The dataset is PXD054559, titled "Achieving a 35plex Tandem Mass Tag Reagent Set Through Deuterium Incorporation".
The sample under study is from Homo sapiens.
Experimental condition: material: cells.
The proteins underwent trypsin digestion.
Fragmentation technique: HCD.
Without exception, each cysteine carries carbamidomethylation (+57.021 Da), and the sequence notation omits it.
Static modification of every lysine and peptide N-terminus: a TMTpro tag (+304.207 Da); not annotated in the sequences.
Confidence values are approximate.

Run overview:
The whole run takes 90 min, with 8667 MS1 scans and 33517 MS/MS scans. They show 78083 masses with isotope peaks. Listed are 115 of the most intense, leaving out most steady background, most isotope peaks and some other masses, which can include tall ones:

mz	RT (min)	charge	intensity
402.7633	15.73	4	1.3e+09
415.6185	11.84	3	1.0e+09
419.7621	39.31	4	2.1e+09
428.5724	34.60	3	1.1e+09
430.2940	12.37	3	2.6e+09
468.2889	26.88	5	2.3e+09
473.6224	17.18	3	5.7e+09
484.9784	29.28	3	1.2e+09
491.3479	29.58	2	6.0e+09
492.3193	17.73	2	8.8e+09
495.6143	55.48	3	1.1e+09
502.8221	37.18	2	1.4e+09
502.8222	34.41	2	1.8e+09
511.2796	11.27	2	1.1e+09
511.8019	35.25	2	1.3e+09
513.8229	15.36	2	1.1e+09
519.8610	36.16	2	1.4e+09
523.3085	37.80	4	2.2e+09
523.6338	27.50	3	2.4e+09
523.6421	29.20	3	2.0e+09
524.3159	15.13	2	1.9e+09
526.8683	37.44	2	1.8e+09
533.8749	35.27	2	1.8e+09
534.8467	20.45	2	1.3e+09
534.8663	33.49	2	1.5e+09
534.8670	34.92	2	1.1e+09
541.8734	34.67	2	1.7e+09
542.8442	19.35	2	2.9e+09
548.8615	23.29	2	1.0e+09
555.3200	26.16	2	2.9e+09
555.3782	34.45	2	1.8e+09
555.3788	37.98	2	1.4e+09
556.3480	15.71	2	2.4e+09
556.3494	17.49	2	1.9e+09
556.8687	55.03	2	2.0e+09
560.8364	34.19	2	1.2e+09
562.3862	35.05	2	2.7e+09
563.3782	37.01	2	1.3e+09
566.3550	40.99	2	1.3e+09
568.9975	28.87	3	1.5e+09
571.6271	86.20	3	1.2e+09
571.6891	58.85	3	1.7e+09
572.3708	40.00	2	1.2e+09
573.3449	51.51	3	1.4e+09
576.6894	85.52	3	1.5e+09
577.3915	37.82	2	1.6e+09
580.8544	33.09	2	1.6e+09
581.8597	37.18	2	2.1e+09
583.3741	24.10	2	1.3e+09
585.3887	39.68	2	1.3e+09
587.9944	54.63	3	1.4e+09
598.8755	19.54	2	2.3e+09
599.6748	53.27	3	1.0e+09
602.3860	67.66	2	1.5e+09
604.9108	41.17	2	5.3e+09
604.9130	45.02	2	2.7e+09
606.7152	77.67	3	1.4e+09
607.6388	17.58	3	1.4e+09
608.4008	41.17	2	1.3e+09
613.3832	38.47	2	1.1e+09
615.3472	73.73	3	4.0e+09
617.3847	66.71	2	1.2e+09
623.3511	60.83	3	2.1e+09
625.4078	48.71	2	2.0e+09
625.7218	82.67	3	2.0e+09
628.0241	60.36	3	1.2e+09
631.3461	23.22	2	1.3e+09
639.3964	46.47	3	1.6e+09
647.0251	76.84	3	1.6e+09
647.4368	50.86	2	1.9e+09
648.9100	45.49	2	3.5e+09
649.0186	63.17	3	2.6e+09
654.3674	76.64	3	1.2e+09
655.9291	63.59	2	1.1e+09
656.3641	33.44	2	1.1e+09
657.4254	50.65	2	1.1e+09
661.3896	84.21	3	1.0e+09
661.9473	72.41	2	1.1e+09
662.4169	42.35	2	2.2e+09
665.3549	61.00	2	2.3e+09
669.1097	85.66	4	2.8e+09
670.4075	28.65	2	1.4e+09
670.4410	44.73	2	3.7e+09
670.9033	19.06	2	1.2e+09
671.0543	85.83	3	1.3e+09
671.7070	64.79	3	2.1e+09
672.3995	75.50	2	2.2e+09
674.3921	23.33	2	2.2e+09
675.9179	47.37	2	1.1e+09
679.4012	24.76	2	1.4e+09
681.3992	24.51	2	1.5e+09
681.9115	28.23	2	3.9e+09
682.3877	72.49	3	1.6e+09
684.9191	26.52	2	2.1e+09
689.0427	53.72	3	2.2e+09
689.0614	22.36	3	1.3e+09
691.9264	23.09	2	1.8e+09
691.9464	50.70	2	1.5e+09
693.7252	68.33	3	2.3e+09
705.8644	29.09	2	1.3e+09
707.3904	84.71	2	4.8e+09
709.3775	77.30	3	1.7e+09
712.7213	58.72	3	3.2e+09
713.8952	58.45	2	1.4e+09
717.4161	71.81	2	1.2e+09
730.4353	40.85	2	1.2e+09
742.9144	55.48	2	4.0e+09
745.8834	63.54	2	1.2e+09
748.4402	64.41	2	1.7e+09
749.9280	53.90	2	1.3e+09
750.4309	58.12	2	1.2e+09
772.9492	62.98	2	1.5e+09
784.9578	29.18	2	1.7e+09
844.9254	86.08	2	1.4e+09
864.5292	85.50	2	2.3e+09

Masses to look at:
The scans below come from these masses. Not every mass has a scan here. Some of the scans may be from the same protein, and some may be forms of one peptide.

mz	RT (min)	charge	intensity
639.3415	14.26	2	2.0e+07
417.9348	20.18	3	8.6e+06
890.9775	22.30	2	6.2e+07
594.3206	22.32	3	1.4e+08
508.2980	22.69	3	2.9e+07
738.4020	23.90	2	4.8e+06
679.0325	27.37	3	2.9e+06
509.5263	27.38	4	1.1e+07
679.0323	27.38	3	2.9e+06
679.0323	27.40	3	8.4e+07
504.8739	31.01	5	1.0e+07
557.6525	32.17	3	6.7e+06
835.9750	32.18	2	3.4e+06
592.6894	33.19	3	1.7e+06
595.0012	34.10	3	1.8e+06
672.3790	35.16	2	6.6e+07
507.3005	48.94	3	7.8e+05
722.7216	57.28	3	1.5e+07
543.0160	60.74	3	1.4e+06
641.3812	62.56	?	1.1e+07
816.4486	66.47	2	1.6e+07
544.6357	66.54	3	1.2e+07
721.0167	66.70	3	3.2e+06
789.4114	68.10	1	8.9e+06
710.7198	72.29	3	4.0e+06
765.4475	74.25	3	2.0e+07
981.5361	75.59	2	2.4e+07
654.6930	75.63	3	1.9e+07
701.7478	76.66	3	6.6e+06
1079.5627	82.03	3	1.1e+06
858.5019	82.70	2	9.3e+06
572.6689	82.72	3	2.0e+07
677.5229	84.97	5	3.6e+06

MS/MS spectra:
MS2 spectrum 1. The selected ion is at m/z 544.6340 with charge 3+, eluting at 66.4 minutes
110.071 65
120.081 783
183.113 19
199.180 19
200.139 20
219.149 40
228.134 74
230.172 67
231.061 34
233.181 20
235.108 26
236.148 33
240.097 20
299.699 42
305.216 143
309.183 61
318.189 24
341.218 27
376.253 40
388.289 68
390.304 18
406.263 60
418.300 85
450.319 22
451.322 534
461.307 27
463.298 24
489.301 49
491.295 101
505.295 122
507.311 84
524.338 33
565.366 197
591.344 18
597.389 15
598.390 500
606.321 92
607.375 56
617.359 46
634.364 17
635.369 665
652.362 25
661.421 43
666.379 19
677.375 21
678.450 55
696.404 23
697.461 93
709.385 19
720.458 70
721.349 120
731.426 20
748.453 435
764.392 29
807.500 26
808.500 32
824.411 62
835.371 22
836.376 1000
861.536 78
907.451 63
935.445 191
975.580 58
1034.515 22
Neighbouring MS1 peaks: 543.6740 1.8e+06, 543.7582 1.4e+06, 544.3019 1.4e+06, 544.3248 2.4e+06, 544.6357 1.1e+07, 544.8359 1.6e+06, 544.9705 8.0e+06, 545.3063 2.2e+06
Assignment: WDDDVVFK, 99%
Protein: Spliceosome-associated protein CWC15 homolog (CWC15, Q9P013)
Assigned peaks:
| m/z | ion |
|---|---|
| 120.081 | imm. F |
| 231.061 | internal-DD |
| 299.699 | y2^2+ |
| 305.216 | tag ion |
| 451.322 | y1 |
| 463.298 | a1 |
| 491.295 | b1 |
| 598.390 | y2 |
| 606.321 | b2 |
| 697.461 | y3 |
| 721.349 | b3 |
| 836.376 | b4 |
| 907.451 | a5 |
| 935.445 | b5 |
| 1034.515 | b6 |

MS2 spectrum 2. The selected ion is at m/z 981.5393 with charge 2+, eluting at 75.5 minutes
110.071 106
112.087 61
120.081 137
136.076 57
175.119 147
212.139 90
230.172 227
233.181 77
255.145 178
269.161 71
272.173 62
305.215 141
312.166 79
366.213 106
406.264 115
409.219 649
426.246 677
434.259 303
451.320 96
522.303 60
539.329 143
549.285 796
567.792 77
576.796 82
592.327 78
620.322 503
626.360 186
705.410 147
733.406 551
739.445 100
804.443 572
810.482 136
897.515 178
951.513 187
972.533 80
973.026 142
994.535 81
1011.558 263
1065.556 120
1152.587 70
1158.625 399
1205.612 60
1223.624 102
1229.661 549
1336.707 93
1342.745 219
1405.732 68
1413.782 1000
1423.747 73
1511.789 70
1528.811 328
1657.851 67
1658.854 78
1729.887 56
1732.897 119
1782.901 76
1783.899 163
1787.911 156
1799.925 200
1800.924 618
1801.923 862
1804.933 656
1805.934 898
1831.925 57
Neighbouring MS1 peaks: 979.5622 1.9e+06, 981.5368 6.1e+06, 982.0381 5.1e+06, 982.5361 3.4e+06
Assignment: EDALAFNSAISLPGPR, 99%
Protein: Cyclin-A2 (CCNA2, P20248)
Assigned peaks:
| m/z | ion |
|---|---|
| 112.087 | imm. R-NH3 |
| 120.081 | imm. F |
| 175.119 | y1 |
| 255.145 | y2-NH3 |
| 272.173 | y2 |
| 305.215 | tag ion |
| 312.166 | y3-NH3 |
| 406.264 | a1 |
| 409.219 | y4-NH3 |
| 426.246 | y4 |
| 434.259 | b1 |
| 522.303 | y5-NH3 |
| 539.329 | y5 |
| 549.285 | b2 |
| 592.327 | a3 |
| 620.322 | b3 |
| 626.360 | y6 |
| 705.410 | a4 |
| 733.406 | b4 |
| 739.445 | y7 |
| 804.443 | b5 |
| 810.482 | y8 |
| 897.515 | y9 |
| 951.513 | b6 |
| 972.533 | prec-H2O^2+ |
| 973.026 | prec-NH3^2+ |
| 994.535 | y10-NH3 |
| 1011.558 | y10 |
| 1065.556 | b7 |
| 1152.587 | b8 |
| 1158.625 | y11 |
| 1205.612 | b9-H2O |
| 1223.624 | b9 |
| 1229.661 | y12 |
| 1336.707 | b10 |
| 1342.745 | y13 |
| 1405.732 | b11-H2O |
| 1413.782 | y14 |
| 1423.747 | b11 |
| 1511.789 | y15-NH3 |
| 1528.811 | y15 |

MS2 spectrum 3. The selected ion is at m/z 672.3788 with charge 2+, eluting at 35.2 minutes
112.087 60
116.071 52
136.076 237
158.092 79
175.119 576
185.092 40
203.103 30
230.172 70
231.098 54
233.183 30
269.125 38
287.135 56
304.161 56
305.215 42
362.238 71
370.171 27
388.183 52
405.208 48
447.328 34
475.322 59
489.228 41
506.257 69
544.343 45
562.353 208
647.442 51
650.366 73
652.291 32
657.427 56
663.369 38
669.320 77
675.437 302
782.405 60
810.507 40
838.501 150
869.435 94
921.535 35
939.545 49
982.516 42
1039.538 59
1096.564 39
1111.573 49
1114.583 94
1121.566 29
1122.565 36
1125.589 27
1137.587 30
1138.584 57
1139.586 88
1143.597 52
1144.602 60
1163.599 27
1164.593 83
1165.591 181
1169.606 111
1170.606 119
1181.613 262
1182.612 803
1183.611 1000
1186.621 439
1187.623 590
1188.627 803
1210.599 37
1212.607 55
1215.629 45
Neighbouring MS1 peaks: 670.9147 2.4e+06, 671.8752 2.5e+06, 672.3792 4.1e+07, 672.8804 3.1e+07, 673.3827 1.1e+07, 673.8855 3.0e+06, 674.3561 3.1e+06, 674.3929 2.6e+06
Assignment: GLSLYTTER, 99%
Protein: Transformer-2 protein homolog alpha (TRA2A, Q13595) (or a close relative)
Assigned peaks:
| m/z | ion |
|---|---|
| 112.087 | imm. R-NH3 |
| 136.076 | imm. Y |
| 158.092 | y1-NH3 |
| 175.119 | y1 |
| 287.135 | y2-NH3 |
| 304.161 | y2 |
| 305.215 | tag ion |
| 362.238 | b1 |
| 388.183 | y3-NH3 |
| 405.208 | y3 |
| 447.328 | a2 |
| 475.322 | b2 |
| 489.228 | y4-NH3 |
| 506.257 | y4 |
| 544.343 | b3-H2O |
| 562.353 | b3 |
| 647.442 | a4 |
| 652.291 | y5-NH3 |
| 657.427 | b4-H2O |
| 663.369 | prec-H2O^2+ |
| 669.320 | y5 |
| 675.437 | b4 |
| 782.405 | y6 |
| 810.507 | a5 |
| 838.501 | b5 |
| 869.435 | y7 |
| 921.535 | b6-H2O |
| 939.545 | b6 |
| 982.516 | y8 |

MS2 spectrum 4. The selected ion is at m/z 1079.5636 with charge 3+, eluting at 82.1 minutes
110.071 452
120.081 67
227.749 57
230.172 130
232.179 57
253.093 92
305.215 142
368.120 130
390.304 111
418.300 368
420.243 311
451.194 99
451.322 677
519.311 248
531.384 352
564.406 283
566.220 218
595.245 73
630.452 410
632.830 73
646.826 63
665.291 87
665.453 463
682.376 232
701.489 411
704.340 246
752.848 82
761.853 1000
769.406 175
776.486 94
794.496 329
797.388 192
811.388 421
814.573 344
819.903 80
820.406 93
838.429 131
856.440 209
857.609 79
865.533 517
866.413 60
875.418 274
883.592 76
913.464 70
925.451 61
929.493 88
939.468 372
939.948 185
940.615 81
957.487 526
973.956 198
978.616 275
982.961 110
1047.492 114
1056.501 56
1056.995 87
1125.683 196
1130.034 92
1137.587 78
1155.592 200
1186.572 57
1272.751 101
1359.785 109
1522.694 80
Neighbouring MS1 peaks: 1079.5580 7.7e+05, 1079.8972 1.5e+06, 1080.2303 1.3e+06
Assignment: DVYSSTPTHDDVQQSFFLAETLK, 99%
Protein: Mannosyl-oligosaccharide 1,2-alpha-mannosidase IB (MAN1A2, O60476)
Assigned peaks:
| m/z | ion |
|---|---|
| 110.071 | imm. H |
| 120.081 | imm. F |
| 253.093 | internal-HD |
| 305.215 | tag ion |
| 368.120 | internal-HDD |
| 420.243 | b1 |
| 451.194 | internal-PTHD |
| 451.322 | y1 |
| 519.311 | b2 |
| 564.406 | y2 |
| 566.220 | internal-PTHDD |
| 646.826 | b9^2+ |
| 665.291 | internal-PTHDDV |
| 665.453 | y3 |
| 682.376 | b3 |
| 704.340 | b10^2+ |
| 752.848 | b11-H2O^2+ |
| 761.853 | b11^2+ |
| 769.406 | b4 |
| 776.486 | y4-H2O |
| 794.496 | y4 |
| 811.388 | b12^2+ |
| 838.429 | b5-H2O |
| 856.440 | b5 |
| 865.533 | y5 |
| 866.413 | b13-H2O^2+ |
| 875.418 | b13^2+ |
| 929.493 | a6 |
| 939.468 | b6-H2O |
| 957.487 | b6 |
| 973.956 | b15-H2O^2+ |
| 978.616 | y6 |
| 982.961 | b15^2+ |
| 1047.492 | b16-H2O^2+ |
| 1056.501 | b16^2+ |
| 1056.995 | b16^2+ iso1 |
| 1125.683 | y7 |
| 1130.034 | b17^2+ |
| 1137.587 | b8-H2O |
| 1155.592 | b8 |
| 1186.572 | b18^2+ |
| 1272.751 | y8 |
| 1359.785 | y9 |
| 1522.694 | b11 |

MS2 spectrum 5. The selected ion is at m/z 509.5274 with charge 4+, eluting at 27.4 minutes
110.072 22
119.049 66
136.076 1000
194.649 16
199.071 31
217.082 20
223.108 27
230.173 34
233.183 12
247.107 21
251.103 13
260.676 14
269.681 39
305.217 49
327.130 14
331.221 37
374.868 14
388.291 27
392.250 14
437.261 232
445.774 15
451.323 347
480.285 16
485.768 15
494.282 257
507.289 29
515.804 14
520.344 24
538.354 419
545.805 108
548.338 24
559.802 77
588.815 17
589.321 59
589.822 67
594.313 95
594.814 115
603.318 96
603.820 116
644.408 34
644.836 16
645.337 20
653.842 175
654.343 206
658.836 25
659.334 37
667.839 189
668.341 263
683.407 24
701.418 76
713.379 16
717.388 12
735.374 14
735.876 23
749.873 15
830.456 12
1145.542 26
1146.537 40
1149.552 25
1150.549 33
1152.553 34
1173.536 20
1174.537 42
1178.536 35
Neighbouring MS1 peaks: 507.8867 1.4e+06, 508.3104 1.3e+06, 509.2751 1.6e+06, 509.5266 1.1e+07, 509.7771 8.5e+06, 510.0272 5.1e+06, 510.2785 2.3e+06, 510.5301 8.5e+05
Assignment: SIRPDNMSEYSK, 99%
Protein: Histone deacetylase 1 (HDAC1, Q13547) (or a close relative)
Assigned peaks:
| m/z | ion |
|---|---|
| 136.076 | imm. Y |
| 199.071 | internal-SE-H2O |
| 217.082 | internal-SE |
| 223.108 | internal-YS-CO |
| 251.103 | internal-YS |
| 260.676 | y2-H2O^2+ |
| 269.681 | y2^2+ |
| 305.217 | tag ion |
| 327.130 | internal-PDN |
| 331.221 | b3^2+ |
| 392.250 | b1 |
| 437.261 | b5^2+ |
| 451.323 | y1 |
| 485.768 | b6-NH3^2+ |
| 494.282 | b6^2+ |
| 520.344 | y2-H2O |
| 538.354 | y2 |
| 559.802 | b7^2+ |
| 594.313 | b8-H2O^2+ |
| 594.814 | b8-NH3^2+ |
| 603.318 | b8^2+ |
| 603.820 | b8^2+ iso1 |
| 644.408 | b3-NH3 |
| 658.836 | b9-H2O^2+ |
| 659.334 | b9-NH3^2+ |
| 667.839 | b9^2+ |
| 668.341 | b9^2+ iso1 |
| 683.407 | y3-H2O |
| 701.418 | y3 |
| 830.456 | y4 |
| 1145.542 | y7-NH3 |

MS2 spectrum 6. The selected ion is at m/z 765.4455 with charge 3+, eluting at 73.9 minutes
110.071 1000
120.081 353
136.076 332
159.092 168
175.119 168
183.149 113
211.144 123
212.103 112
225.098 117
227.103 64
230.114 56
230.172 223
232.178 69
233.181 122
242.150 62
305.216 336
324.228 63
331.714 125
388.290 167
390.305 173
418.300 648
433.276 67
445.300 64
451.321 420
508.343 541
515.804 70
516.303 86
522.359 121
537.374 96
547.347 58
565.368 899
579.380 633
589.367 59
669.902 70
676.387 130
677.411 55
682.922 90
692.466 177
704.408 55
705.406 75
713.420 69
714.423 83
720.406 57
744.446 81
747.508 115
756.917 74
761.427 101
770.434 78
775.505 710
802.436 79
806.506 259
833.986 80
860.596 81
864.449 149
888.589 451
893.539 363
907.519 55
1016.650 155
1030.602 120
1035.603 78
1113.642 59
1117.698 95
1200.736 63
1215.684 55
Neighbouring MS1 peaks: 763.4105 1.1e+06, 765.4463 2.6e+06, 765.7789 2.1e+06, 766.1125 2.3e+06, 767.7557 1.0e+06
Assignment: LFPLIQTM[Oxidation]HSNLAGK, 99%
Protein: Polyadenylate-binding protein 4 (PABPC4, Q13310)
Assigned peaks:
| m/z | ion |
|---|---|
| 110.071 | imm. H |
| 120.081 | imm. F |
| 183.149 | internal-PL-CO |
| 211.144 | internal-PL |
| 212.103 | internal-QT-H2O |
| 225.098 | internal-HS |
| 230.114 | internal-QT |
| 242.150 | internal-IQ |
| 305.216 | tag ion |
| 324.228 | internal-PLI |
| 390.305 | a1 |
| 418.300 | b1 |
| 451.321 | y1 |
| 508.343 | y2 |
| 515.804 | y7^2+ |
| 516.303 | y7^2+ iso1 |
| 537.374 | a2 |
| 565.368 | b2 |
| 579.380 | y3 |
| 692.466 | y4 |
| 747.508 | a4 |
| 775.505 | b4 |
| 806.506 | y5 |
| 860.596 | a5 |
| 888.589 | b5 |
| 893.539 | y6 |
| 1016.650 | b6 |
| 1030.602 | y7 |
| 1113.642 | y8-CH4SO |
| 1117.698 | b7 |
| 1200.736 | b8-CH4SO |

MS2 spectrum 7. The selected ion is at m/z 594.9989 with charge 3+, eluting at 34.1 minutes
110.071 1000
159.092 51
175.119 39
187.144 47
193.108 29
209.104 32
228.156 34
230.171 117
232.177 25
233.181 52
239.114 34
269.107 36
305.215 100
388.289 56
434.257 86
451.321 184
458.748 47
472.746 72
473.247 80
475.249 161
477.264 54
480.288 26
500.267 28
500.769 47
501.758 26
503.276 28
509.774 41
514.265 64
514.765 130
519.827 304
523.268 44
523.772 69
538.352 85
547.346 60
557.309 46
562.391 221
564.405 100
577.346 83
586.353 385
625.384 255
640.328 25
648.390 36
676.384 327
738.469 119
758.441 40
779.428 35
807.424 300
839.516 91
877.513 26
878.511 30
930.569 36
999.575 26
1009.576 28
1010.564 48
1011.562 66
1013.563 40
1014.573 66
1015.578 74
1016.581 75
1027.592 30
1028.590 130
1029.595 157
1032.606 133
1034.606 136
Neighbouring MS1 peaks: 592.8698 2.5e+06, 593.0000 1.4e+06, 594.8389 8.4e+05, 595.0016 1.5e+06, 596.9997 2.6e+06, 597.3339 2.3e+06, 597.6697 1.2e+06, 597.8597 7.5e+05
Assignment: ELEMHTISSK, 90%
Protein: POZ-, AT hook-, and zinc finger-containing protein 1 (PATZ1, Q9HBE1)
Assigned peaks:
| m/z | ion |
|---|---|
| 110.071 | imm. H |
| 239.114 | internal-HT |
| 269.107 | internal-MH |
| 305.215 | tag ion |
| 434.257 | b1 |
| 451.321 | y1 |
| 472.746 | b5^2+ |
| 473.247 | b5^2+ iso1 |
| 514.265 | b6-H2O^2+ |
| 523.268 | b6^2+ |
| 538.352 | y2 |
| 547.346 | b2 |
| 625.384 | y3 |
| 648.390 | a3 |
| 676.384 | b3 |
| 738.469 | y4 |
| 779.428 | a4 |
| 807.424 | b4 |
| 839.516 | y5 |

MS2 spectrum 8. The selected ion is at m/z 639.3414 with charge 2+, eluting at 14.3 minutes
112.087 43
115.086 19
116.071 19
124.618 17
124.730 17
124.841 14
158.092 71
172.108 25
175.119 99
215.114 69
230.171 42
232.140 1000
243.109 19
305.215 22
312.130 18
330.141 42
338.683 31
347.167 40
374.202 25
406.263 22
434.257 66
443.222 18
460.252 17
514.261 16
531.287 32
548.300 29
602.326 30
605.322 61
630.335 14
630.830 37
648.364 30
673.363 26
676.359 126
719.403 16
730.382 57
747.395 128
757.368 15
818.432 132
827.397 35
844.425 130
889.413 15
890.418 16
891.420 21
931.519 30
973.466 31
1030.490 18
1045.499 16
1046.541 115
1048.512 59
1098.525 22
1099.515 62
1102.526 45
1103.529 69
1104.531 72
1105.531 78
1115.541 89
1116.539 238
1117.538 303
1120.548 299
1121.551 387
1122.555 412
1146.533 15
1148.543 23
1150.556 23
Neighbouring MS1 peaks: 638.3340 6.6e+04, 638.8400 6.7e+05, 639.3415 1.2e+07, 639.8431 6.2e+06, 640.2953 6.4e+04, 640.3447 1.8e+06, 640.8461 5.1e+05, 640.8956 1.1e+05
Assignment: ENGAAALDGR, 99%
Protein: Synaptojanin-2-binding protein (SYNJ2BP, P57105)
Assigned peaks:
| m/z | ion |
|---|---|
| 112.087 | imm. R-NH3 |
| 158.092 | y1-NH3 |
| 175.119 | y1 |
| 215.114 | y2-NH3 |
| 232.140 | y2 |
| 243.109 | internal-NGA |
| 305.215 | tag ion |
| 330.141 | y3-NH3 |
| 347.167 | y3 |
| 406.263 | a1 |
| 434.257 | b1 |
| 443.222 | y4-NH3 |
| 460.252 | y4 |
| 514.261 | y5-NH3 |
| 531.287 | y5 |
| 548.300 | b2 |
| 602.326 | y6 |
| 605.322 | b3 |
| 630.335 | prec-H2O^2+ |
| 630.830 | prec-NH3^2+ |
| 648.364 | a4 |
| 673.363 | y7 |
| 676.359 | b4 |
| 719.403 | a5 |
| 730.382 | y8 |
| 747.395 | b5 |
| 818.432 | b6 |
| 827.397 | y9-NH3 |
| 844.425 | y9 |
| 931.519 | b7 |
| 1046.541 | b8 |

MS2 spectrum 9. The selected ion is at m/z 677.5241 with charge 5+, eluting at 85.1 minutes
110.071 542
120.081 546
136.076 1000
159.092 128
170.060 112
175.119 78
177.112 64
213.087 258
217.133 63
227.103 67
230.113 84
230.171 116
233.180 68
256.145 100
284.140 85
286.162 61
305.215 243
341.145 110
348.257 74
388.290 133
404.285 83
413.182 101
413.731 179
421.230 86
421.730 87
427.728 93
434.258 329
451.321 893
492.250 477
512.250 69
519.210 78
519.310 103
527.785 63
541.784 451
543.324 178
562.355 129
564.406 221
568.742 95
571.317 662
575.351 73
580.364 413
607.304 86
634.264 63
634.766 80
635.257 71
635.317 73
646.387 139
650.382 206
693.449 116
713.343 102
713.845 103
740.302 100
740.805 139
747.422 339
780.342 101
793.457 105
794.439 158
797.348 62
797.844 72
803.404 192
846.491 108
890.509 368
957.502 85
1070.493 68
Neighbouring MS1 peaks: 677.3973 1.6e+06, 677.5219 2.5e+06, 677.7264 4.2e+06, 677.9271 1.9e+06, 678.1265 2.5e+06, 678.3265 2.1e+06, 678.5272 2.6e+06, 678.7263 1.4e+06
Assignment: unknown

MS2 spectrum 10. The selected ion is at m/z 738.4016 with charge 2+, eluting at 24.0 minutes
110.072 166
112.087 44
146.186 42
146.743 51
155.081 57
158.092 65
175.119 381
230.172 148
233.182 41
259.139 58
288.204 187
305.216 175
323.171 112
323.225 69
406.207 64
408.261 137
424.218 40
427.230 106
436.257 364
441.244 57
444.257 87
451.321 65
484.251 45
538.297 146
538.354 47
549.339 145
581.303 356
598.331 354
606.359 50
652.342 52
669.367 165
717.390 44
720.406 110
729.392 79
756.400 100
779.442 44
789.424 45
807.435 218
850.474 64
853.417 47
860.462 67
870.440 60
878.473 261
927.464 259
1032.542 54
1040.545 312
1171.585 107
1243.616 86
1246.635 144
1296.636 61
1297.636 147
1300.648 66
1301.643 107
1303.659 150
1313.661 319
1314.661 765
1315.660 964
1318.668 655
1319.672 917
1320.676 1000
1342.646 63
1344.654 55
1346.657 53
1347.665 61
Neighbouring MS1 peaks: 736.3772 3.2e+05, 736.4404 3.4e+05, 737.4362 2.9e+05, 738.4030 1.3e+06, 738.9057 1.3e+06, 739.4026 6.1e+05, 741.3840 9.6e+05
Assignment: MLGNSAPGPATR, 99%
Protein: Cyclin-A2 (CCNA2, P20248)
Assigned peaks:
| m/z | ion |
|---|---|
| 112.087 | imm. R-NH3 |
| 158.092 | y1-NH3 |
| 175.119 | y1 |
| 259.139 | y2-NH3 |
| 305.216 | tag ion |
| 323.171 | internal-APGP |
| 408.261 | a1 |
| 424.218 | internal-PGPAT |
| 427.230 | y4-NH3 |
| 436.257 | b1 |
| 444.257 | y4 |
| 484.251 | y5-NH3 |
| 549.339 | b2 |
| 581.303 | y6-NH3 |
| 598.331 | y6 |
| 606.359 | b3 |
| 652.342 | y7-NH3 |
| 669.367 | y7 |
| 720.406 | b4 |
| 729.392 | prec-H2O^2+ |
| 756.400 | y8 |
| 779.442 | a5 |
| 789.424 | b5-H2O |
| 807.435 | b5 |
| 850.474 | a6 |
| 853.417 | y9-NH3 |
| 860.462 | b6-H2O |
| 870.440 | y9 |
| 878.473 | b6 |
| 927.464 | y10 |
| 1032.542 | b8 |
| 1040.545 | y11 |

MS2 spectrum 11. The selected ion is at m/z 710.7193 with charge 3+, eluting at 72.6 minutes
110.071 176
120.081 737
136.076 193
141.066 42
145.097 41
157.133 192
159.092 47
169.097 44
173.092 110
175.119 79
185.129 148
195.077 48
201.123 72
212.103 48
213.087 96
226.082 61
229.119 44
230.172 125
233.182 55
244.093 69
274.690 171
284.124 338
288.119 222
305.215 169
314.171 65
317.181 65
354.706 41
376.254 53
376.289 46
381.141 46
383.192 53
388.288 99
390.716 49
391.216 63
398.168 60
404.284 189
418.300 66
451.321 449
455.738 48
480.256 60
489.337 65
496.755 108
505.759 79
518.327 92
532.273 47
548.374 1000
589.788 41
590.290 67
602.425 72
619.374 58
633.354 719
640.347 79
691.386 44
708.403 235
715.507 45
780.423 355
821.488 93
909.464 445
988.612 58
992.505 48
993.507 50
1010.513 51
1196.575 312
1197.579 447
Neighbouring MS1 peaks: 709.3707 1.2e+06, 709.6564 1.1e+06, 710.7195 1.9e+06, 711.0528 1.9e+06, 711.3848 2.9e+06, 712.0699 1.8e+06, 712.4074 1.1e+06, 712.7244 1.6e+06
Assignment: VNDFETADILCPK, 99%
Protein: Kinetochore protein Nuf2 (NUF2, Q9BZD4)
Assigned peaks:
| m/z | ion |
|---|---|
| 120.081 | imm. F |
| 145.097 | internal-TA-CO |
| 173.092 | internal-TA |
| 201.123 | internal-DI-CO |
| 229.119 | internal-DI |
| 274.690 | y2^2+ |
| 288.119 | internal-TAD |
| 305.215 | tag ion |
| 354.706 | y3^2+ |
| 376.289 | a1 |
| 404.284 | b1 |
| 451.321 | y1 |
| 518.327 | b2 |
| 548.374 | y2 |
| 633.354 | b3 |
| 708.403 | y3 |
| 780.423 | b4 |
| 821.488 | y4 |
| 909.464 | b5 |
| 992.505 | b6-H2O |
| 993.507 | b6-H2O iso1 |
| 1010.513 | b6 |
| 1196.575 | b8 |
| 1197.579 | b8 iso1 |

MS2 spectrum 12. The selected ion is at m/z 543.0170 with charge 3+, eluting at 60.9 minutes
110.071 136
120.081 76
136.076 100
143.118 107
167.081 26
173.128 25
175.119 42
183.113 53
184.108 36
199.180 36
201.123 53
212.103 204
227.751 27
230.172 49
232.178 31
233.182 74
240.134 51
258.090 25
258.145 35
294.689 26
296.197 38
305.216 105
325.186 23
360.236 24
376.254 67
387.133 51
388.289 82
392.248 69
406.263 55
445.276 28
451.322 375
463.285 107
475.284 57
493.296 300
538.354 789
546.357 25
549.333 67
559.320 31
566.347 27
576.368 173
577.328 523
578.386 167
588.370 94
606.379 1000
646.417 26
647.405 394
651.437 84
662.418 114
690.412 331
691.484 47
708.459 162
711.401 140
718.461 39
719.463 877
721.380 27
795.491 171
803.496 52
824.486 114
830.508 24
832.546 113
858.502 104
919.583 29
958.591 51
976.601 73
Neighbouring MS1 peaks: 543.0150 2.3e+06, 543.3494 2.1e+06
Assignment: STIIISGISK, 99%
Protein: C2 domain-containing protein 2 (C2CD2, Q9Y426)
Assigned peaks:
| m/z | ion |
|---|---|
| 173.128 | internal-IS-CO |
| 183.113 | internal-IS-H2O |
| 201.123 | internal-IS |
| 240.134 | internal-ISG-H2O |
| 258.145 | internal-ISG |
| 305.216 | tag ion |
| 392.248 | b1 |
| 451.322 | y1 |
| 475.284 | b2-H2O |
| 493.296 | b2 |
| 538.354 | y2 |
| 578.386 | a3 |
| 588.370 | b3-H2O |
| 606.379 | b3 |
| 651.437 | y3 |
| 708.459 | y4 |
| 719.463 | b4 |
| 795.491 | y5 |
| 832.546 | b5 |
| 919.583 | b6 |
| 958.591 | b7-H2O |
| 976.601 | b7 |

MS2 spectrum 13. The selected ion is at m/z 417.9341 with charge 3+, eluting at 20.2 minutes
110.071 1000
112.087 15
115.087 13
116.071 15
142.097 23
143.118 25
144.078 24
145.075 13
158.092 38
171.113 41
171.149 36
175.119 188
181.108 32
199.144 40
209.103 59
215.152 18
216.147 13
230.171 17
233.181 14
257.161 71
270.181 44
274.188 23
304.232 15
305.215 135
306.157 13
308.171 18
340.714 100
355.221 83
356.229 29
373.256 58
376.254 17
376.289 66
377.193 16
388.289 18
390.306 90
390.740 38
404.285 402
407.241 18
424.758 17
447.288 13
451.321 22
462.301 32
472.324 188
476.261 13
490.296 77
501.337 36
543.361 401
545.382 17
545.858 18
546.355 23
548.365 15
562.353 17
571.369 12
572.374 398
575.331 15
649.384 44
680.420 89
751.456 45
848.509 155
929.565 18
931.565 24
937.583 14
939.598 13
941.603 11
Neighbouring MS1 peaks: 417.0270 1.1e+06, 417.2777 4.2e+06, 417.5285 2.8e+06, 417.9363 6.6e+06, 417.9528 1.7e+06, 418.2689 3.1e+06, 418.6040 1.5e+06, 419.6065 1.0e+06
Assignment: VPAHAVVVR, 99%
Protein: Melanotransferrin (MELTF, P08582)
Assigned peaks:
| m/z | ion |
|---|---|
| 110.071 | imm. H |
| 112.087 | imm. R-NH3 |
| 143.118 | internal-AV-CO |
| 158.092 | y1-NH3 |
| 171.113 | internal-AV |
| 171.149 | internal-VV-CO |
| 175.119 | y1 |
| 181.108 | internal-AH-CO |
| 199.144 | internal-VV |
| 209.103 | internal-AH |
| 257.161 | y2-NH3 |
| 270.181 | internal-AVV |
| 274.188 | y2 |
| 305.215 | tag ion |
| 306.157 | internal-PAH |
| 308.171 | internal-HAV |
| 340.714 | y6^2+ |
| 355.221 | b4^2+ |
| 356.229 | y3-NH3 |
| 373.256 | y3 |
| 376.289 | a1 |
| 377.193 | internal-PAHA |
| 390.740 | b5^2+ |
| 404.285 | b1 |
| 407.241 | internal-HAVV |
| 424.758 | y8^2+ |
| 472.324 | y4 |
| 476.261 | internal-PAHAV |
| 501.337 | b2 |
| 543.361 | y5 |
| 572.374 | b3 |
| 575.331 | internal-PAHAVV |
| 680.420 | y6 |
| 751.456 | y7 |
| 848.509 | y8 |

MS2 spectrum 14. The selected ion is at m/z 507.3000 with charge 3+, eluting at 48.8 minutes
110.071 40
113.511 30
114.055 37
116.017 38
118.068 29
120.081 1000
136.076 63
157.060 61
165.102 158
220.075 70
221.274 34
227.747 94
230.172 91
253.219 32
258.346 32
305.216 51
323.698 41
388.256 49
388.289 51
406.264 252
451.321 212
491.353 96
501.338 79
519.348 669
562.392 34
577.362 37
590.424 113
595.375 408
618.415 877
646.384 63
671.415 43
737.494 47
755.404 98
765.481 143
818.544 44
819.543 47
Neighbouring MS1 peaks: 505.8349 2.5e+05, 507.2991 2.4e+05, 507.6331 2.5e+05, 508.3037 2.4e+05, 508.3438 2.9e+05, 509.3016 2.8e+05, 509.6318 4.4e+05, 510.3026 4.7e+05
Assignment: TLVFCSGK, 99%
Protein: 2-oxoadipate dehydrogenase complex component E1 (DHTKD1, Q96HY7)
Assigned peaks:
| m/z | ion |
|---|---|
| 120.081 | imm. F |
| 305.216 | tag ion |
| 406.264 | b1 |
| 451.321 | y1 |
| 491.353 | a2 |
| 501.338 | b2-H2O |
| 519.348 | b2 |
| 577.362 | y3-H2O |
| 590.424 | a3 |
| 595.375 | y3 |
| 618.415 | b3 |
| 737.494 | a4 |
| 755.404 | y4 |
| 765.481 | b4 |

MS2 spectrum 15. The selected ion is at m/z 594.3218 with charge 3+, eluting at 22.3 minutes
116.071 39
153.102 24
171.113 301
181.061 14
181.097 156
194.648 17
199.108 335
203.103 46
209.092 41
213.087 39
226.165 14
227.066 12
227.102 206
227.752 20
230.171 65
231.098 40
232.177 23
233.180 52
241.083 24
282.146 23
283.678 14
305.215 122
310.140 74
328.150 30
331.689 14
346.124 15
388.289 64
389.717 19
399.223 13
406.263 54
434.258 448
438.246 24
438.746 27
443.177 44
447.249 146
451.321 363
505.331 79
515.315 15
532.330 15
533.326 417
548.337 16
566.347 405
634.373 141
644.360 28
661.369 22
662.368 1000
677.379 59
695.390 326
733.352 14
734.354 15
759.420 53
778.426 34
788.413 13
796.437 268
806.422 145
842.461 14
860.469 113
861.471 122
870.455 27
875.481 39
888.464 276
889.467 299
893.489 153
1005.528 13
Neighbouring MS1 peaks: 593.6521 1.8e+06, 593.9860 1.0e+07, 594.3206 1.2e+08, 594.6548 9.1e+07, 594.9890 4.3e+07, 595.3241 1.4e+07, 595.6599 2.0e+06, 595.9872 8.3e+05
Assignment: EVEPEPTEDK, 99%
Protein: Eukaryotic translation initiation factor 2 subunit 2 (EIF2S2, P20042)
Assigned peaks:
| m/z | ion |
|---|---|
| 171.113 | internal-PT-CO |
| 181.097 | internal-PT-H2O |
| 199.108 | internal-PT |
| 203.103 | internal-TE-CO |
| 209.092 | internal-EP-H2O |
| 213.087 | internal-TE-H2O |
| 226.165 | y1^2+ |
| 227.102 | internal-EP |
| 231.098 | internal-TE |
| 283.678 | y2^2+ |
| 305.215 | tag ion |
| 310.140 | internal-EPT-H2O |
| 328.150 | internal-EPT |
| 346.124 | internal-TED |
| 389.717 | y4-H2O^2+ |
| 406.263 | a1 |
| 434.258 | b1 |
| 438.246 | y5-H2O^2+ |
| 443.177 | internal-PTED |
| 447.249 | y5^2+ |
| 451.321 | y1 |
| 505.331 | a2 |
| 515.315 | b2-H2O |
| 533.326 | b2 |
| 548.337 | y2-H2O |
| 566.347 | y2 |
| 634.373 | a3 |
| 644.360 | b3-H2O |
| 662.368 | b3 |
| 677.379 | y3-H2O |
| 695.390 | y3 |
| 759.420 | b4 |
| 778.426 | y4-H2O |
| 796.437 | y4 |
| 860.469 | a5 |
| 861.471 | a5 iso1 |
| 870.455 | b5-H2O |
| 875.481 | y5-H2O |
| 888.464 | b5 |
| 889.467 | b5 iso1 |
| 893.489 | y5 |

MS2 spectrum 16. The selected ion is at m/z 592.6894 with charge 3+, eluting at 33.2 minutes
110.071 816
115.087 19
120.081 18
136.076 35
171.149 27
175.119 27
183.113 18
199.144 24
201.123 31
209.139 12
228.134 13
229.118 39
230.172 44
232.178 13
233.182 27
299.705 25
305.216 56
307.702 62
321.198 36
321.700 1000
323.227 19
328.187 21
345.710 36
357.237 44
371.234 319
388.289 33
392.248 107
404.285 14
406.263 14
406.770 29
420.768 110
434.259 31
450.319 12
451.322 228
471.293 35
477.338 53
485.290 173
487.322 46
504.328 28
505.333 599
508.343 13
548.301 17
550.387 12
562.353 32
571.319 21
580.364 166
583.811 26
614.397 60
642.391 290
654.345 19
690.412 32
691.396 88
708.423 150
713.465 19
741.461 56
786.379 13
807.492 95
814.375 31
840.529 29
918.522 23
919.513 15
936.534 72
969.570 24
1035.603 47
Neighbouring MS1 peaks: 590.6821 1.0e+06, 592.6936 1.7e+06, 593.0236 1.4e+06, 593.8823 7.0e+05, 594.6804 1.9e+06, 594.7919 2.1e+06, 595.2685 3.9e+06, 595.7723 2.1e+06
Assignment: SIHVVEVQEK, 99%
Protein: F-actin-capping protein subunit beta (CAPZB, P47756)
Assigned peaks:
| m/z | ion |
|---|---|
| 110.071 | imm. H |
| 171.149 | internal-VV-CO |
| 199.144 | internal-VV |
| 201.123 | internal-VE-CO |
| 228.134 | internal-VQ |
| 229.118 | internal-VE |
| 305.216 | tag ion |
| 321.700 | b3^2+ |
| 328.187 | internal-VVE |
| 345.710 | y3-H2O^2+ |
| 371.234 | b4^2+ |
| 392.248 | b1 |
| 420.768 | b5^2+ |
| 451.322 | y1 |
| 477.338 | a2 |
| 485.290 | b6^2+ |
| 487.322 | b2-H2O |
| 505.333 | b2 |
| 562.353 | y2-H2O |
| 580.364 | y2 |
| 614.397 | a3 |
| 642.391 | b3 |
| 690.412 | y3-H2O |
| 691.396 | y3-NH3 |
| 708.423 | y3 |
| 713.465 | a4 |
| 741.461 | b4 |
| 807.492 | y4 |
| 840.529 | b5 |
| 918.522 | y5-H2O |
| 919.513 | y5-NH3 |
| 936.534 | y5 |
| 969.570 | b6 |
| 1035.603 | y6 |

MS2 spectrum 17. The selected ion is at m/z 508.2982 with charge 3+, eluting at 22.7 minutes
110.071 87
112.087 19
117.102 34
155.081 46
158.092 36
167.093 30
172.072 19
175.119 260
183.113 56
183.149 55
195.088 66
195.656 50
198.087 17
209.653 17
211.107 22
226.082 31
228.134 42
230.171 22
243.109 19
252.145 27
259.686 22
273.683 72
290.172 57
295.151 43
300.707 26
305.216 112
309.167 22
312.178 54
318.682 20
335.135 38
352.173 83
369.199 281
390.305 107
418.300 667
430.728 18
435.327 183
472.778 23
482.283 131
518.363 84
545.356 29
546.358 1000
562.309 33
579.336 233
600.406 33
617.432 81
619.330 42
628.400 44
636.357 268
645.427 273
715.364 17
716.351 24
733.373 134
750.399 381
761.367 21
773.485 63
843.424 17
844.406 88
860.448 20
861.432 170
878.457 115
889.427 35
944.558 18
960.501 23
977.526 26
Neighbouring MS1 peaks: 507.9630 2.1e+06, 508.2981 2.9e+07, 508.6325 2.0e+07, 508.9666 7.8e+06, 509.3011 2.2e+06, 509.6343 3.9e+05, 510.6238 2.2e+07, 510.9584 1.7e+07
Assignment: LQVQNGPIGHR, 99%
Protein: Synaptojanin-2-binding protein (SYNJ2BP, P57105)
Assigned peaks:
| m/z | ion |
|---|---|
| 110.071 | imm. H |
| 112.087 | imm. R-NH3 |
| 155.081 | internal-GP |
| 158.092 | y1-NH3 |
| 167.093 | internal-GH-CO |
| 172.072 | internal-NG |
| 175.119 | y1 |
| 195.088 | internal-GH |
| 228.134 | internal-QV |
| 243.109 | internal-QN |
| 290.172 | y5^2+ |
| 295.151 | y2-NH3 |
| 305.216 | tag ion |
| 312.178 | y2 |
| 318.682 | y6^2+ |
| 352.173 | y3-NH3 |
| 369.199 | y3 |
| 390.305 | a1 |
| 418.300 | b1 |
| 482.283 | y4 |
| 518.363 | a2 |
| 546.358 | b2 |
| 562.309 | y5-NH3 |
| 579.336 | y5 |
| 617.432 | a3 |
| 619.330 | y6-NH3 |
| 628.400 | b3-NH3 |
| 636.357 | y6 |
| 645.427 | b3 |
| 733.373 | y7-NH3 |
| 750.399 | y7 |
| 773.485 | b4 |
| 861.432 | y8-NH3 |
| 878.457 | y8 |
| 960.501 | y9-NH3 |
| 977.526 | y9 |

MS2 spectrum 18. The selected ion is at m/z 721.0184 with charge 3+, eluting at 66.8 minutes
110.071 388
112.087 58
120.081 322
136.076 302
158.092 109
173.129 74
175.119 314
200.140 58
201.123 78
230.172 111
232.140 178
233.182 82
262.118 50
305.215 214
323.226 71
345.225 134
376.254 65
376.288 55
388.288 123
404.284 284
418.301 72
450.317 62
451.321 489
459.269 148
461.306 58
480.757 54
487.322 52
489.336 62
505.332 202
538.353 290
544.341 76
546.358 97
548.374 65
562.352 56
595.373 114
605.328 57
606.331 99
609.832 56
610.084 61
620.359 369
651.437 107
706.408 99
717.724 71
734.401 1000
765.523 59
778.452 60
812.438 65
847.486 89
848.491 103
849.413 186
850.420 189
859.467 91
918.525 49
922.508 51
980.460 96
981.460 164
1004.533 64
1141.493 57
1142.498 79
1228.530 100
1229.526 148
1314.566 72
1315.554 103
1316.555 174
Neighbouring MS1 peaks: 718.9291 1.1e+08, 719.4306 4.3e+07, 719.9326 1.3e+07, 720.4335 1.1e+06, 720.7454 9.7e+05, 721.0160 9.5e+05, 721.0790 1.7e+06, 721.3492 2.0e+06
Assignment: VTDNISSCMENFNLGR, 99%
Protein: tRNA (32-2'-O)-methyltransferase regulator THADA (THADA, Q6YHU6)
Assigned peaks:
| m/z | ion |
|---|---|
| 112.087 | imm. R-NH3 |
| 120.081 | imm. F |
| 158.092 | y1-NH3 |
| 173.129 | internal-IS-CO |
| 175.119 | y1 |
| 201.123 | internal-IS |
| 232.140 | y2 |
| 262.118 | internal-NF |
| 305.215 | tag ion |
| 345.225 | y3 |
| 376.288 | a1 |
| 404.284 | b1 |
| 459.269 | y4 |
| 487.322 | b2-H2O |
| 505.332 | b2 |
| 606.331 | y5 |
| 620.359 | b3 |
| 706.408 | a4 |
| 734.401 | b4 |
| 847.486 | b5 |
| 980.460 | y8 |
| 1004.533 | b7-NH3 |
| 1314.566 | y11 |

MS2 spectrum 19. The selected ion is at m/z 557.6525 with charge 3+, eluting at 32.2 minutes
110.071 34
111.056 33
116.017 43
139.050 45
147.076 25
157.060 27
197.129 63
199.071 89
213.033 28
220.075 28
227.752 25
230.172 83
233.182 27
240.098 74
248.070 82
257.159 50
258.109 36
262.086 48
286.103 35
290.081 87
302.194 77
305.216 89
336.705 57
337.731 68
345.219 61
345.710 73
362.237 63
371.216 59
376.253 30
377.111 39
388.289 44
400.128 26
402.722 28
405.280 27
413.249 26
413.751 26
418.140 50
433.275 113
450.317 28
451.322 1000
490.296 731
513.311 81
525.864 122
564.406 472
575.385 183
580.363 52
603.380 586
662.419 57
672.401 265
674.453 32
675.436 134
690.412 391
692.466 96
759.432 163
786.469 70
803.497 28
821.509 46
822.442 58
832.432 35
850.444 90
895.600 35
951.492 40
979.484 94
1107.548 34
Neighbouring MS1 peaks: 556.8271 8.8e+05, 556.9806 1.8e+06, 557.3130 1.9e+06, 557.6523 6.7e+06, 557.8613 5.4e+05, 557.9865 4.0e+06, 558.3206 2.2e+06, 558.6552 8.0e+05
Assignment: GAGLSCEQLK, 99%
Protein: tRNA (cytosine(72)-C(5))-methyltransferase NSUN6 (NSUN6, Q8TEA1)
Assigned peaks:
| m/z | ion |
|---|---|
| 220.075 | internal-SC-CO |
| 240.098 | internal-EQ-H2O |
| 248.070 | internal-SC |
| 258.109 | internal-EQ |
| 262.086 | internal-CE-CO |
| 290.081 | internal-CE |
| 305.216 | tag ion |
| 362.237 | b1 |
| 377.111 | internal-SCE |
| 400.128 | internal-CEQ-H2O |
| 405.280 | a2 |
| 418.140 | internal-CEQ |
| 433.275 | b2 |
| 451.322 | y1 |
| 490.296 | b3 |
| 564.406 | y2 |
| 575.385 | a4 |
| 603.380 | b4 |
| 662.419 | a5 |
| 672.401 | b5-H2O |
| 674.453 | y3-H2O |
| 675.436 | y3-NH3 |
| 690.412 | b5 |
| 692.466 | y3 |
| 803.497 | y4-H2O |
| 821.509 | y4 |
| 832.432 | b6-H2O |
| 850.444 | b6 |
| 951.492 | a7 |
| 979.484 | b7 |
| 1107.548 | b8 |

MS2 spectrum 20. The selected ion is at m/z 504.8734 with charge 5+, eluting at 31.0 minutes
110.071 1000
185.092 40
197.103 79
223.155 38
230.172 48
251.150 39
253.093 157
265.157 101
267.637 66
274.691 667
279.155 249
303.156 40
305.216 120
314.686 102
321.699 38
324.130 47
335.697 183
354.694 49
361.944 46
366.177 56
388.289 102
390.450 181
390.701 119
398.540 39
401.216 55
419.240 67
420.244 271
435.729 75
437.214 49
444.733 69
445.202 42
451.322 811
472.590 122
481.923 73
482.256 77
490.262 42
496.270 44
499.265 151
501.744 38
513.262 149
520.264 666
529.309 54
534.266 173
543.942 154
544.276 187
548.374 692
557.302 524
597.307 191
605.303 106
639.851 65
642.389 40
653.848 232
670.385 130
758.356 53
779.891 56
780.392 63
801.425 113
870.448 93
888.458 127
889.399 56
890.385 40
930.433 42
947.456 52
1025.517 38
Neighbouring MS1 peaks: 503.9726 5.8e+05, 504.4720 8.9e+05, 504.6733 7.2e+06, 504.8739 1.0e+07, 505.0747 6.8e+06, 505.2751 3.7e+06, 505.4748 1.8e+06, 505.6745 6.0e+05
Assignment: DHIMSHPALHDALNDPK at M+1, 98%
Protein: tRNA:m(4)X modification enzyme TRM13 homolog (TRMT13, Q9NUP7)
Assigned peaks:
| m/z | ion |
|---|---|
| 110.071 | imm. H |
| 223.155 | internal-HI-CO |
| 251.150 | internal-HI |
| 253.093 | internal-HD |
| 274.691 | y2^2+ |
| 279.155 | b2^2+ |
| 305.216 | tag ion |
| 324.130 | internal-HDA |
| 335.697 | b3^2+ |
| 366.177 | internal-LHD |
| 398.540 | b8^3+ |
| 401.216 | b4^2+ |
| 419.240 | internal-HPAL |
| 420.244 | b1 |
| 435.729 | b5-H2O^2+ |
| 437.214 | internal-ALHD |
| 444.733 | b5^2+ |
| 451.322 | y1 |
| 481.923 | b10^3+ |
| 482.256 | b10^3+ iso1 |
| 513.262 | b6^2+ |
| 520.264 | b11^3+ |
| 529.309 | a2 |
| 534.266 | internal-PALHD |
| 543.942 | b12^3+ |
| 544.276 | b12^3+ iso1 |
| 548.374 | y2 |
| 557.302 | b2 |
| 597.307 | b8^2+ |
| 605.303 | internal-PALHDA |
| 642.389 | a3 |
| 653.848 | b9^2+ |
| 670.385 | b3 |
| 779.891 | b11^2+ |
| 780.392 | b11^2+ iso1 |
| 801.425 | b4 |
| 870.448 | b5-H2O |
| 888.458 | b5 |
| 1025.517 | b6 |

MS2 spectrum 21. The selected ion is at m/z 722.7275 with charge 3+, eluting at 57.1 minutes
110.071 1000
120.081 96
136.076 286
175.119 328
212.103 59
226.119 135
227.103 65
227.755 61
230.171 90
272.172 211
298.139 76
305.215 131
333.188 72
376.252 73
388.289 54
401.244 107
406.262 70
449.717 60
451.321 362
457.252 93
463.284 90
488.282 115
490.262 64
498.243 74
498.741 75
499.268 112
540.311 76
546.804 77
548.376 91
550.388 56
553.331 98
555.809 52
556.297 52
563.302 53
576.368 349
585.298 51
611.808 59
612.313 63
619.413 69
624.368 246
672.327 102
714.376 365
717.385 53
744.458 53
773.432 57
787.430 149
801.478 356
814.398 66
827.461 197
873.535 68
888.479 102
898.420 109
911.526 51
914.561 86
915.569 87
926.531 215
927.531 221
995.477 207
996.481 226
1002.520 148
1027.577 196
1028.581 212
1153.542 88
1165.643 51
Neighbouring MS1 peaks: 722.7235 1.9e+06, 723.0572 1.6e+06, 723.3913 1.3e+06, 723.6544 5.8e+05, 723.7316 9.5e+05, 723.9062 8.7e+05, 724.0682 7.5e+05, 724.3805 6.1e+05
Assignment: ASLPAGLVGTPPESPSEPR, 99%
Protein: Paralemmin-3 (PALM3, A6NDB9)
Assigned peaks:
| m/z | ion |
|---|---|
| 175.119 | y1 |
| 226.119 | internal-PAG |
| 272.172 | y2 |
| 305.215 | tag ion |
| 376.252 | b1 |
| 449.717 | y8^2+ |
| 463.284 | b2 |
| 498.243 | y9^2+ |
| 498.741 | y9^2+ iso1 |
| 548.376 | a3 |
| 576.368 | b3 |
| 585.298 | y5 |
| 672.327 | y6 |
| 744.458 | b5 |
| 801.478 | b6 |
| 898.420 | y8 |
| 914.561 | b7 |
| 915.569 | b7 iso1 |
| 995.477 | y9 |
| 996.481 | y9 iso1 |
| 1153.542 | y11 |

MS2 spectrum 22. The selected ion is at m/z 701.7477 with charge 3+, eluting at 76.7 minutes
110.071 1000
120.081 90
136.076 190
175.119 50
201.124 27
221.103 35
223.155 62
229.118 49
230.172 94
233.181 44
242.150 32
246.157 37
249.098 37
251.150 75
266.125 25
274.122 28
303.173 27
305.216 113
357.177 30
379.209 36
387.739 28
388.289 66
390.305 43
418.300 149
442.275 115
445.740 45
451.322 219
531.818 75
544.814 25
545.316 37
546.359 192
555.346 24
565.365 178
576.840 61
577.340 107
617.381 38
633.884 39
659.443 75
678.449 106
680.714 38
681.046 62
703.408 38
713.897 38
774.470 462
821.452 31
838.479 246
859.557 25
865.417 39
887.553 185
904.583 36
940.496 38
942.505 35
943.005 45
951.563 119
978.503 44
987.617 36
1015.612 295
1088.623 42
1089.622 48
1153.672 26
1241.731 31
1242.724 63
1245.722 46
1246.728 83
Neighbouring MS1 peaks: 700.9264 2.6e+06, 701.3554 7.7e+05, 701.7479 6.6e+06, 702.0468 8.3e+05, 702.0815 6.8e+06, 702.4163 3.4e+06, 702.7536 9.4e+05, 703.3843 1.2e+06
Assignment: LQIDIQHLCLNK, 99%
Protein: tRNA:m(4)X modification enzyme TRM13 homolog (TRMT13, Q9NUP7)
Assigned peaks:
| m/z | ion |
|---|---|
| 110.071 | imm. H |
| 201.124 | internal-ID-CO |
| 223.155 | internal-HL-CO |
| 229.118 | internal-ID |
| 242.150 | internal-QI |
| 251.150 | internal-HL |
| 266.125 | internal-QH |
| 274.122 | internal-LC |
| 305.216 | tag ion |
| 357.177 | internal-QID |
| 379.209 | internal-IQH |
| 390.305 | a1 |
| 418.300 | b1 |
| 451.322 | y1 |
| 544.814 | y6^2+ |
| 546.359 | b2 |
| 565.365 | y2 |
| 576.840 | b7^2+ |
| 659.443 | b3 |
| 678.449 | y3 |
| 713.897 | y9-H2O^2+ |
| 774.470 | b4 |
| 821.452 | y4-NH3 |
| 838.479 | y4 |
| 859.557 | a5 |
| 887.553 | b5 |
| 951.563 | y5 |
| 987.617 | a6 |
| 1015.612 | b6 |
| 1088.623 | y6 |
| 1089.622 | y6 iso1 |

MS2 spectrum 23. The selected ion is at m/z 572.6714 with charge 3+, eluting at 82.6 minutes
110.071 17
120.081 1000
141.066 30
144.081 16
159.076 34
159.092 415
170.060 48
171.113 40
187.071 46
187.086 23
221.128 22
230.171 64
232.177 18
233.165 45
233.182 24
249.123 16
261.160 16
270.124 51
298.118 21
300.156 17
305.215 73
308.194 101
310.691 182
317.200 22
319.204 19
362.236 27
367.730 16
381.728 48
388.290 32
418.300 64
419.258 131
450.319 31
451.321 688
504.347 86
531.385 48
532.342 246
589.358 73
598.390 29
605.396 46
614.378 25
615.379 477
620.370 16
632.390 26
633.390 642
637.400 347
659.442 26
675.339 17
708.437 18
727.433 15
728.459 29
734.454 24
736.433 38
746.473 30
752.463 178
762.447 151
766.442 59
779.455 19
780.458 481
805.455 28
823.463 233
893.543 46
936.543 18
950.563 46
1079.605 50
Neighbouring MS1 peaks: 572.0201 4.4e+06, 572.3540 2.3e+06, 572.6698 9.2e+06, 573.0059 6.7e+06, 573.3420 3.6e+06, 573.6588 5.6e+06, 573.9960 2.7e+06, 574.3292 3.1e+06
Assignment: GGLTFIGEWK, 99%
Protein: Mannosyl-oligosaccharide 1,2-alpha-mannosidase IB (MAN1A2, O60476)
Assigned peaks:
| m/z | ion |
|---|---|
| 120.081 | imm. F |
| 159.076 | internal-GE-CO |
| 159.092 | imm. W |
| 171.113 | internal-GL |
| 187.071 | internal-GE |
| 221.128 | internal-TF-CO |
| 233.165 | internal-FI-CO |
| 249.123 | internal-TF |
| 261.160 | internal-FI |
| 300.156 | internal-IGE |
| 305.215 | tag ion |
| 310.691 | y2-NH3^2+ |
| 319.204 | y2^2+ |
| 362.236 | b1 |
| 419.258 | b2 |
| 451.321 | y1 |
| 504.347 | a3 |
| 532.342 | b3 |
| 605.396 | a4 |
| 615.379 | b4-H2O |
| 620.370 | y2-NH3 |
| 633.390 | b4 |
| 637.400 | y2 |
| 752.463 | a5 |
| 762.447 | b5-H2O |
| 766.442 | y3 |
| 780.458 | b5 |
| 805.455 | y4-H2O |
| 823.463 | y4 |
| 893.543 | b6 |
| 936.543 | y5 |
| 950.563 | b7 |
| 1079.605 | b8 |

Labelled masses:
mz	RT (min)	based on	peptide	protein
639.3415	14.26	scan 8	ENGAAALDGR	SYNJ2BP
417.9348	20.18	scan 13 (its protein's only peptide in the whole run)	VPAHAVVVR	MELTF (rests on one peptide)
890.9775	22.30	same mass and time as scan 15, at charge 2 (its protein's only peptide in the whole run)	EVEPEPTEDK	EIF2S2 (rests on one peptide)
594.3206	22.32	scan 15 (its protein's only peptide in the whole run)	EVEPEPTEDK	EIF2S2 (rests on one peptide)
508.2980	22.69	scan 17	LQVQNGPIGHR	SYNJ2BP
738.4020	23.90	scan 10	MLGNSAPGPATR	CCNA2
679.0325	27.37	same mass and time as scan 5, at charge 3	SIRPDNMSEYSK	HDAC1 (or a close relative)
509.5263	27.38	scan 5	SIRPDNMSEYSK	HDAC1 (or a close relative)
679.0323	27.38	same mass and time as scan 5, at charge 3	SIRPDNMSEYSK	HDAC1 (or a close relative)
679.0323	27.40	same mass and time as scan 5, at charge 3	SIRPDNMSEYSK	HDAC1 (or a close relative)
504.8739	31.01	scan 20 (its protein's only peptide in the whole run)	DHIMSHPALHDALNDPK at M+1	TRMT13 (rests on one peptide)
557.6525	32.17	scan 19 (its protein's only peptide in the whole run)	GAGLSCEQLK	NSUN6 (rests on one peptide)
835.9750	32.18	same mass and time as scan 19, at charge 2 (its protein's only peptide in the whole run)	GAGLSCEQLK	NSUN6 (rests on one peptide)
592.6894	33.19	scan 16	SIHVVEVQEK	CAPZB
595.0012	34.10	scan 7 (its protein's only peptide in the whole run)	ELEMHTISSK	PATZ1 (rests on one peptide)
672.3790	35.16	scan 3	GLSLYTTER	TRA2A (or a close relative)
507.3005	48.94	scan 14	TLVFCSGK	DHTKD1
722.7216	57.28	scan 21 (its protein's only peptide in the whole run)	ASLPAGLVGTPPESPSEPR	PALM3 (rests on one peptide)
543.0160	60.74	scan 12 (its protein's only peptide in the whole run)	STIIISGISK	C2CD2 (rests on one peptide)
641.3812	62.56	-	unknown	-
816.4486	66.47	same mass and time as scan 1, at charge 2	WDDDVVFK	CWC15
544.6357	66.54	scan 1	WDDDVVFK	CWC15
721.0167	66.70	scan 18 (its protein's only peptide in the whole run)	VTDNISSCMENFNLGR	THADA (rests on one peptide)
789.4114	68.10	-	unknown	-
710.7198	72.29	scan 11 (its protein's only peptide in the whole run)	VNDFETADILCPK	NUF2 (rests on one peptide)
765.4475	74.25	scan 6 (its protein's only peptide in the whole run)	LFPLIQTM[Oxidation]HSNLAGK	PABPC4 (rests on one peptide)
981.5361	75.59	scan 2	EDALAFNSAISLPGPR	CCNA2
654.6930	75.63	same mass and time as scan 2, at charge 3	EDALAFNSAISLPGPR	CCNA2
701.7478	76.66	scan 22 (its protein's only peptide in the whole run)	LQIDIQHLCLNK	TRMT13 (rests on one peptide)
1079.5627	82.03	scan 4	DVYSSTPTHDDVQQSFFLAETLK	MAN1A2
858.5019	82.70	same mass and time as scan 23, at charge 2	GGLTFIGEWK	MAN1A2
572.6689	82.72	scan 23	GGLTFIGEWK	MAN1A2
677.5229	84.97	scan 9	unknown	-

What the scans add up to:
- Scans 2 and 10: 2 peptides of Cyclin-A2 (CCNA2, P20248). These scans cover residues 1-12 and 123-138 of its 432 residues.
- Scans 4 and 23: 2 peptides of Mannosyl-oligosaccharide 1,2-alpha-mannosidase IB (MAN1A2, O60476). These scans cover residues 440-449 and 576-598 of its 641 residues.
- Scans 8 and 17: 2 peptides of Synaptojanin-2-binding protein (SYNJ2BP, P57105). These scans cover residues 49-58 and 100-110 of its 145 residues.
- Scans 20 and 22: 2 peptides of tRNA:m(4)X modification enzyme TRM13 homolog (TRMT13, Q9NUP7). These scans cover residues 139-155 and 238-249 of its 481 residues.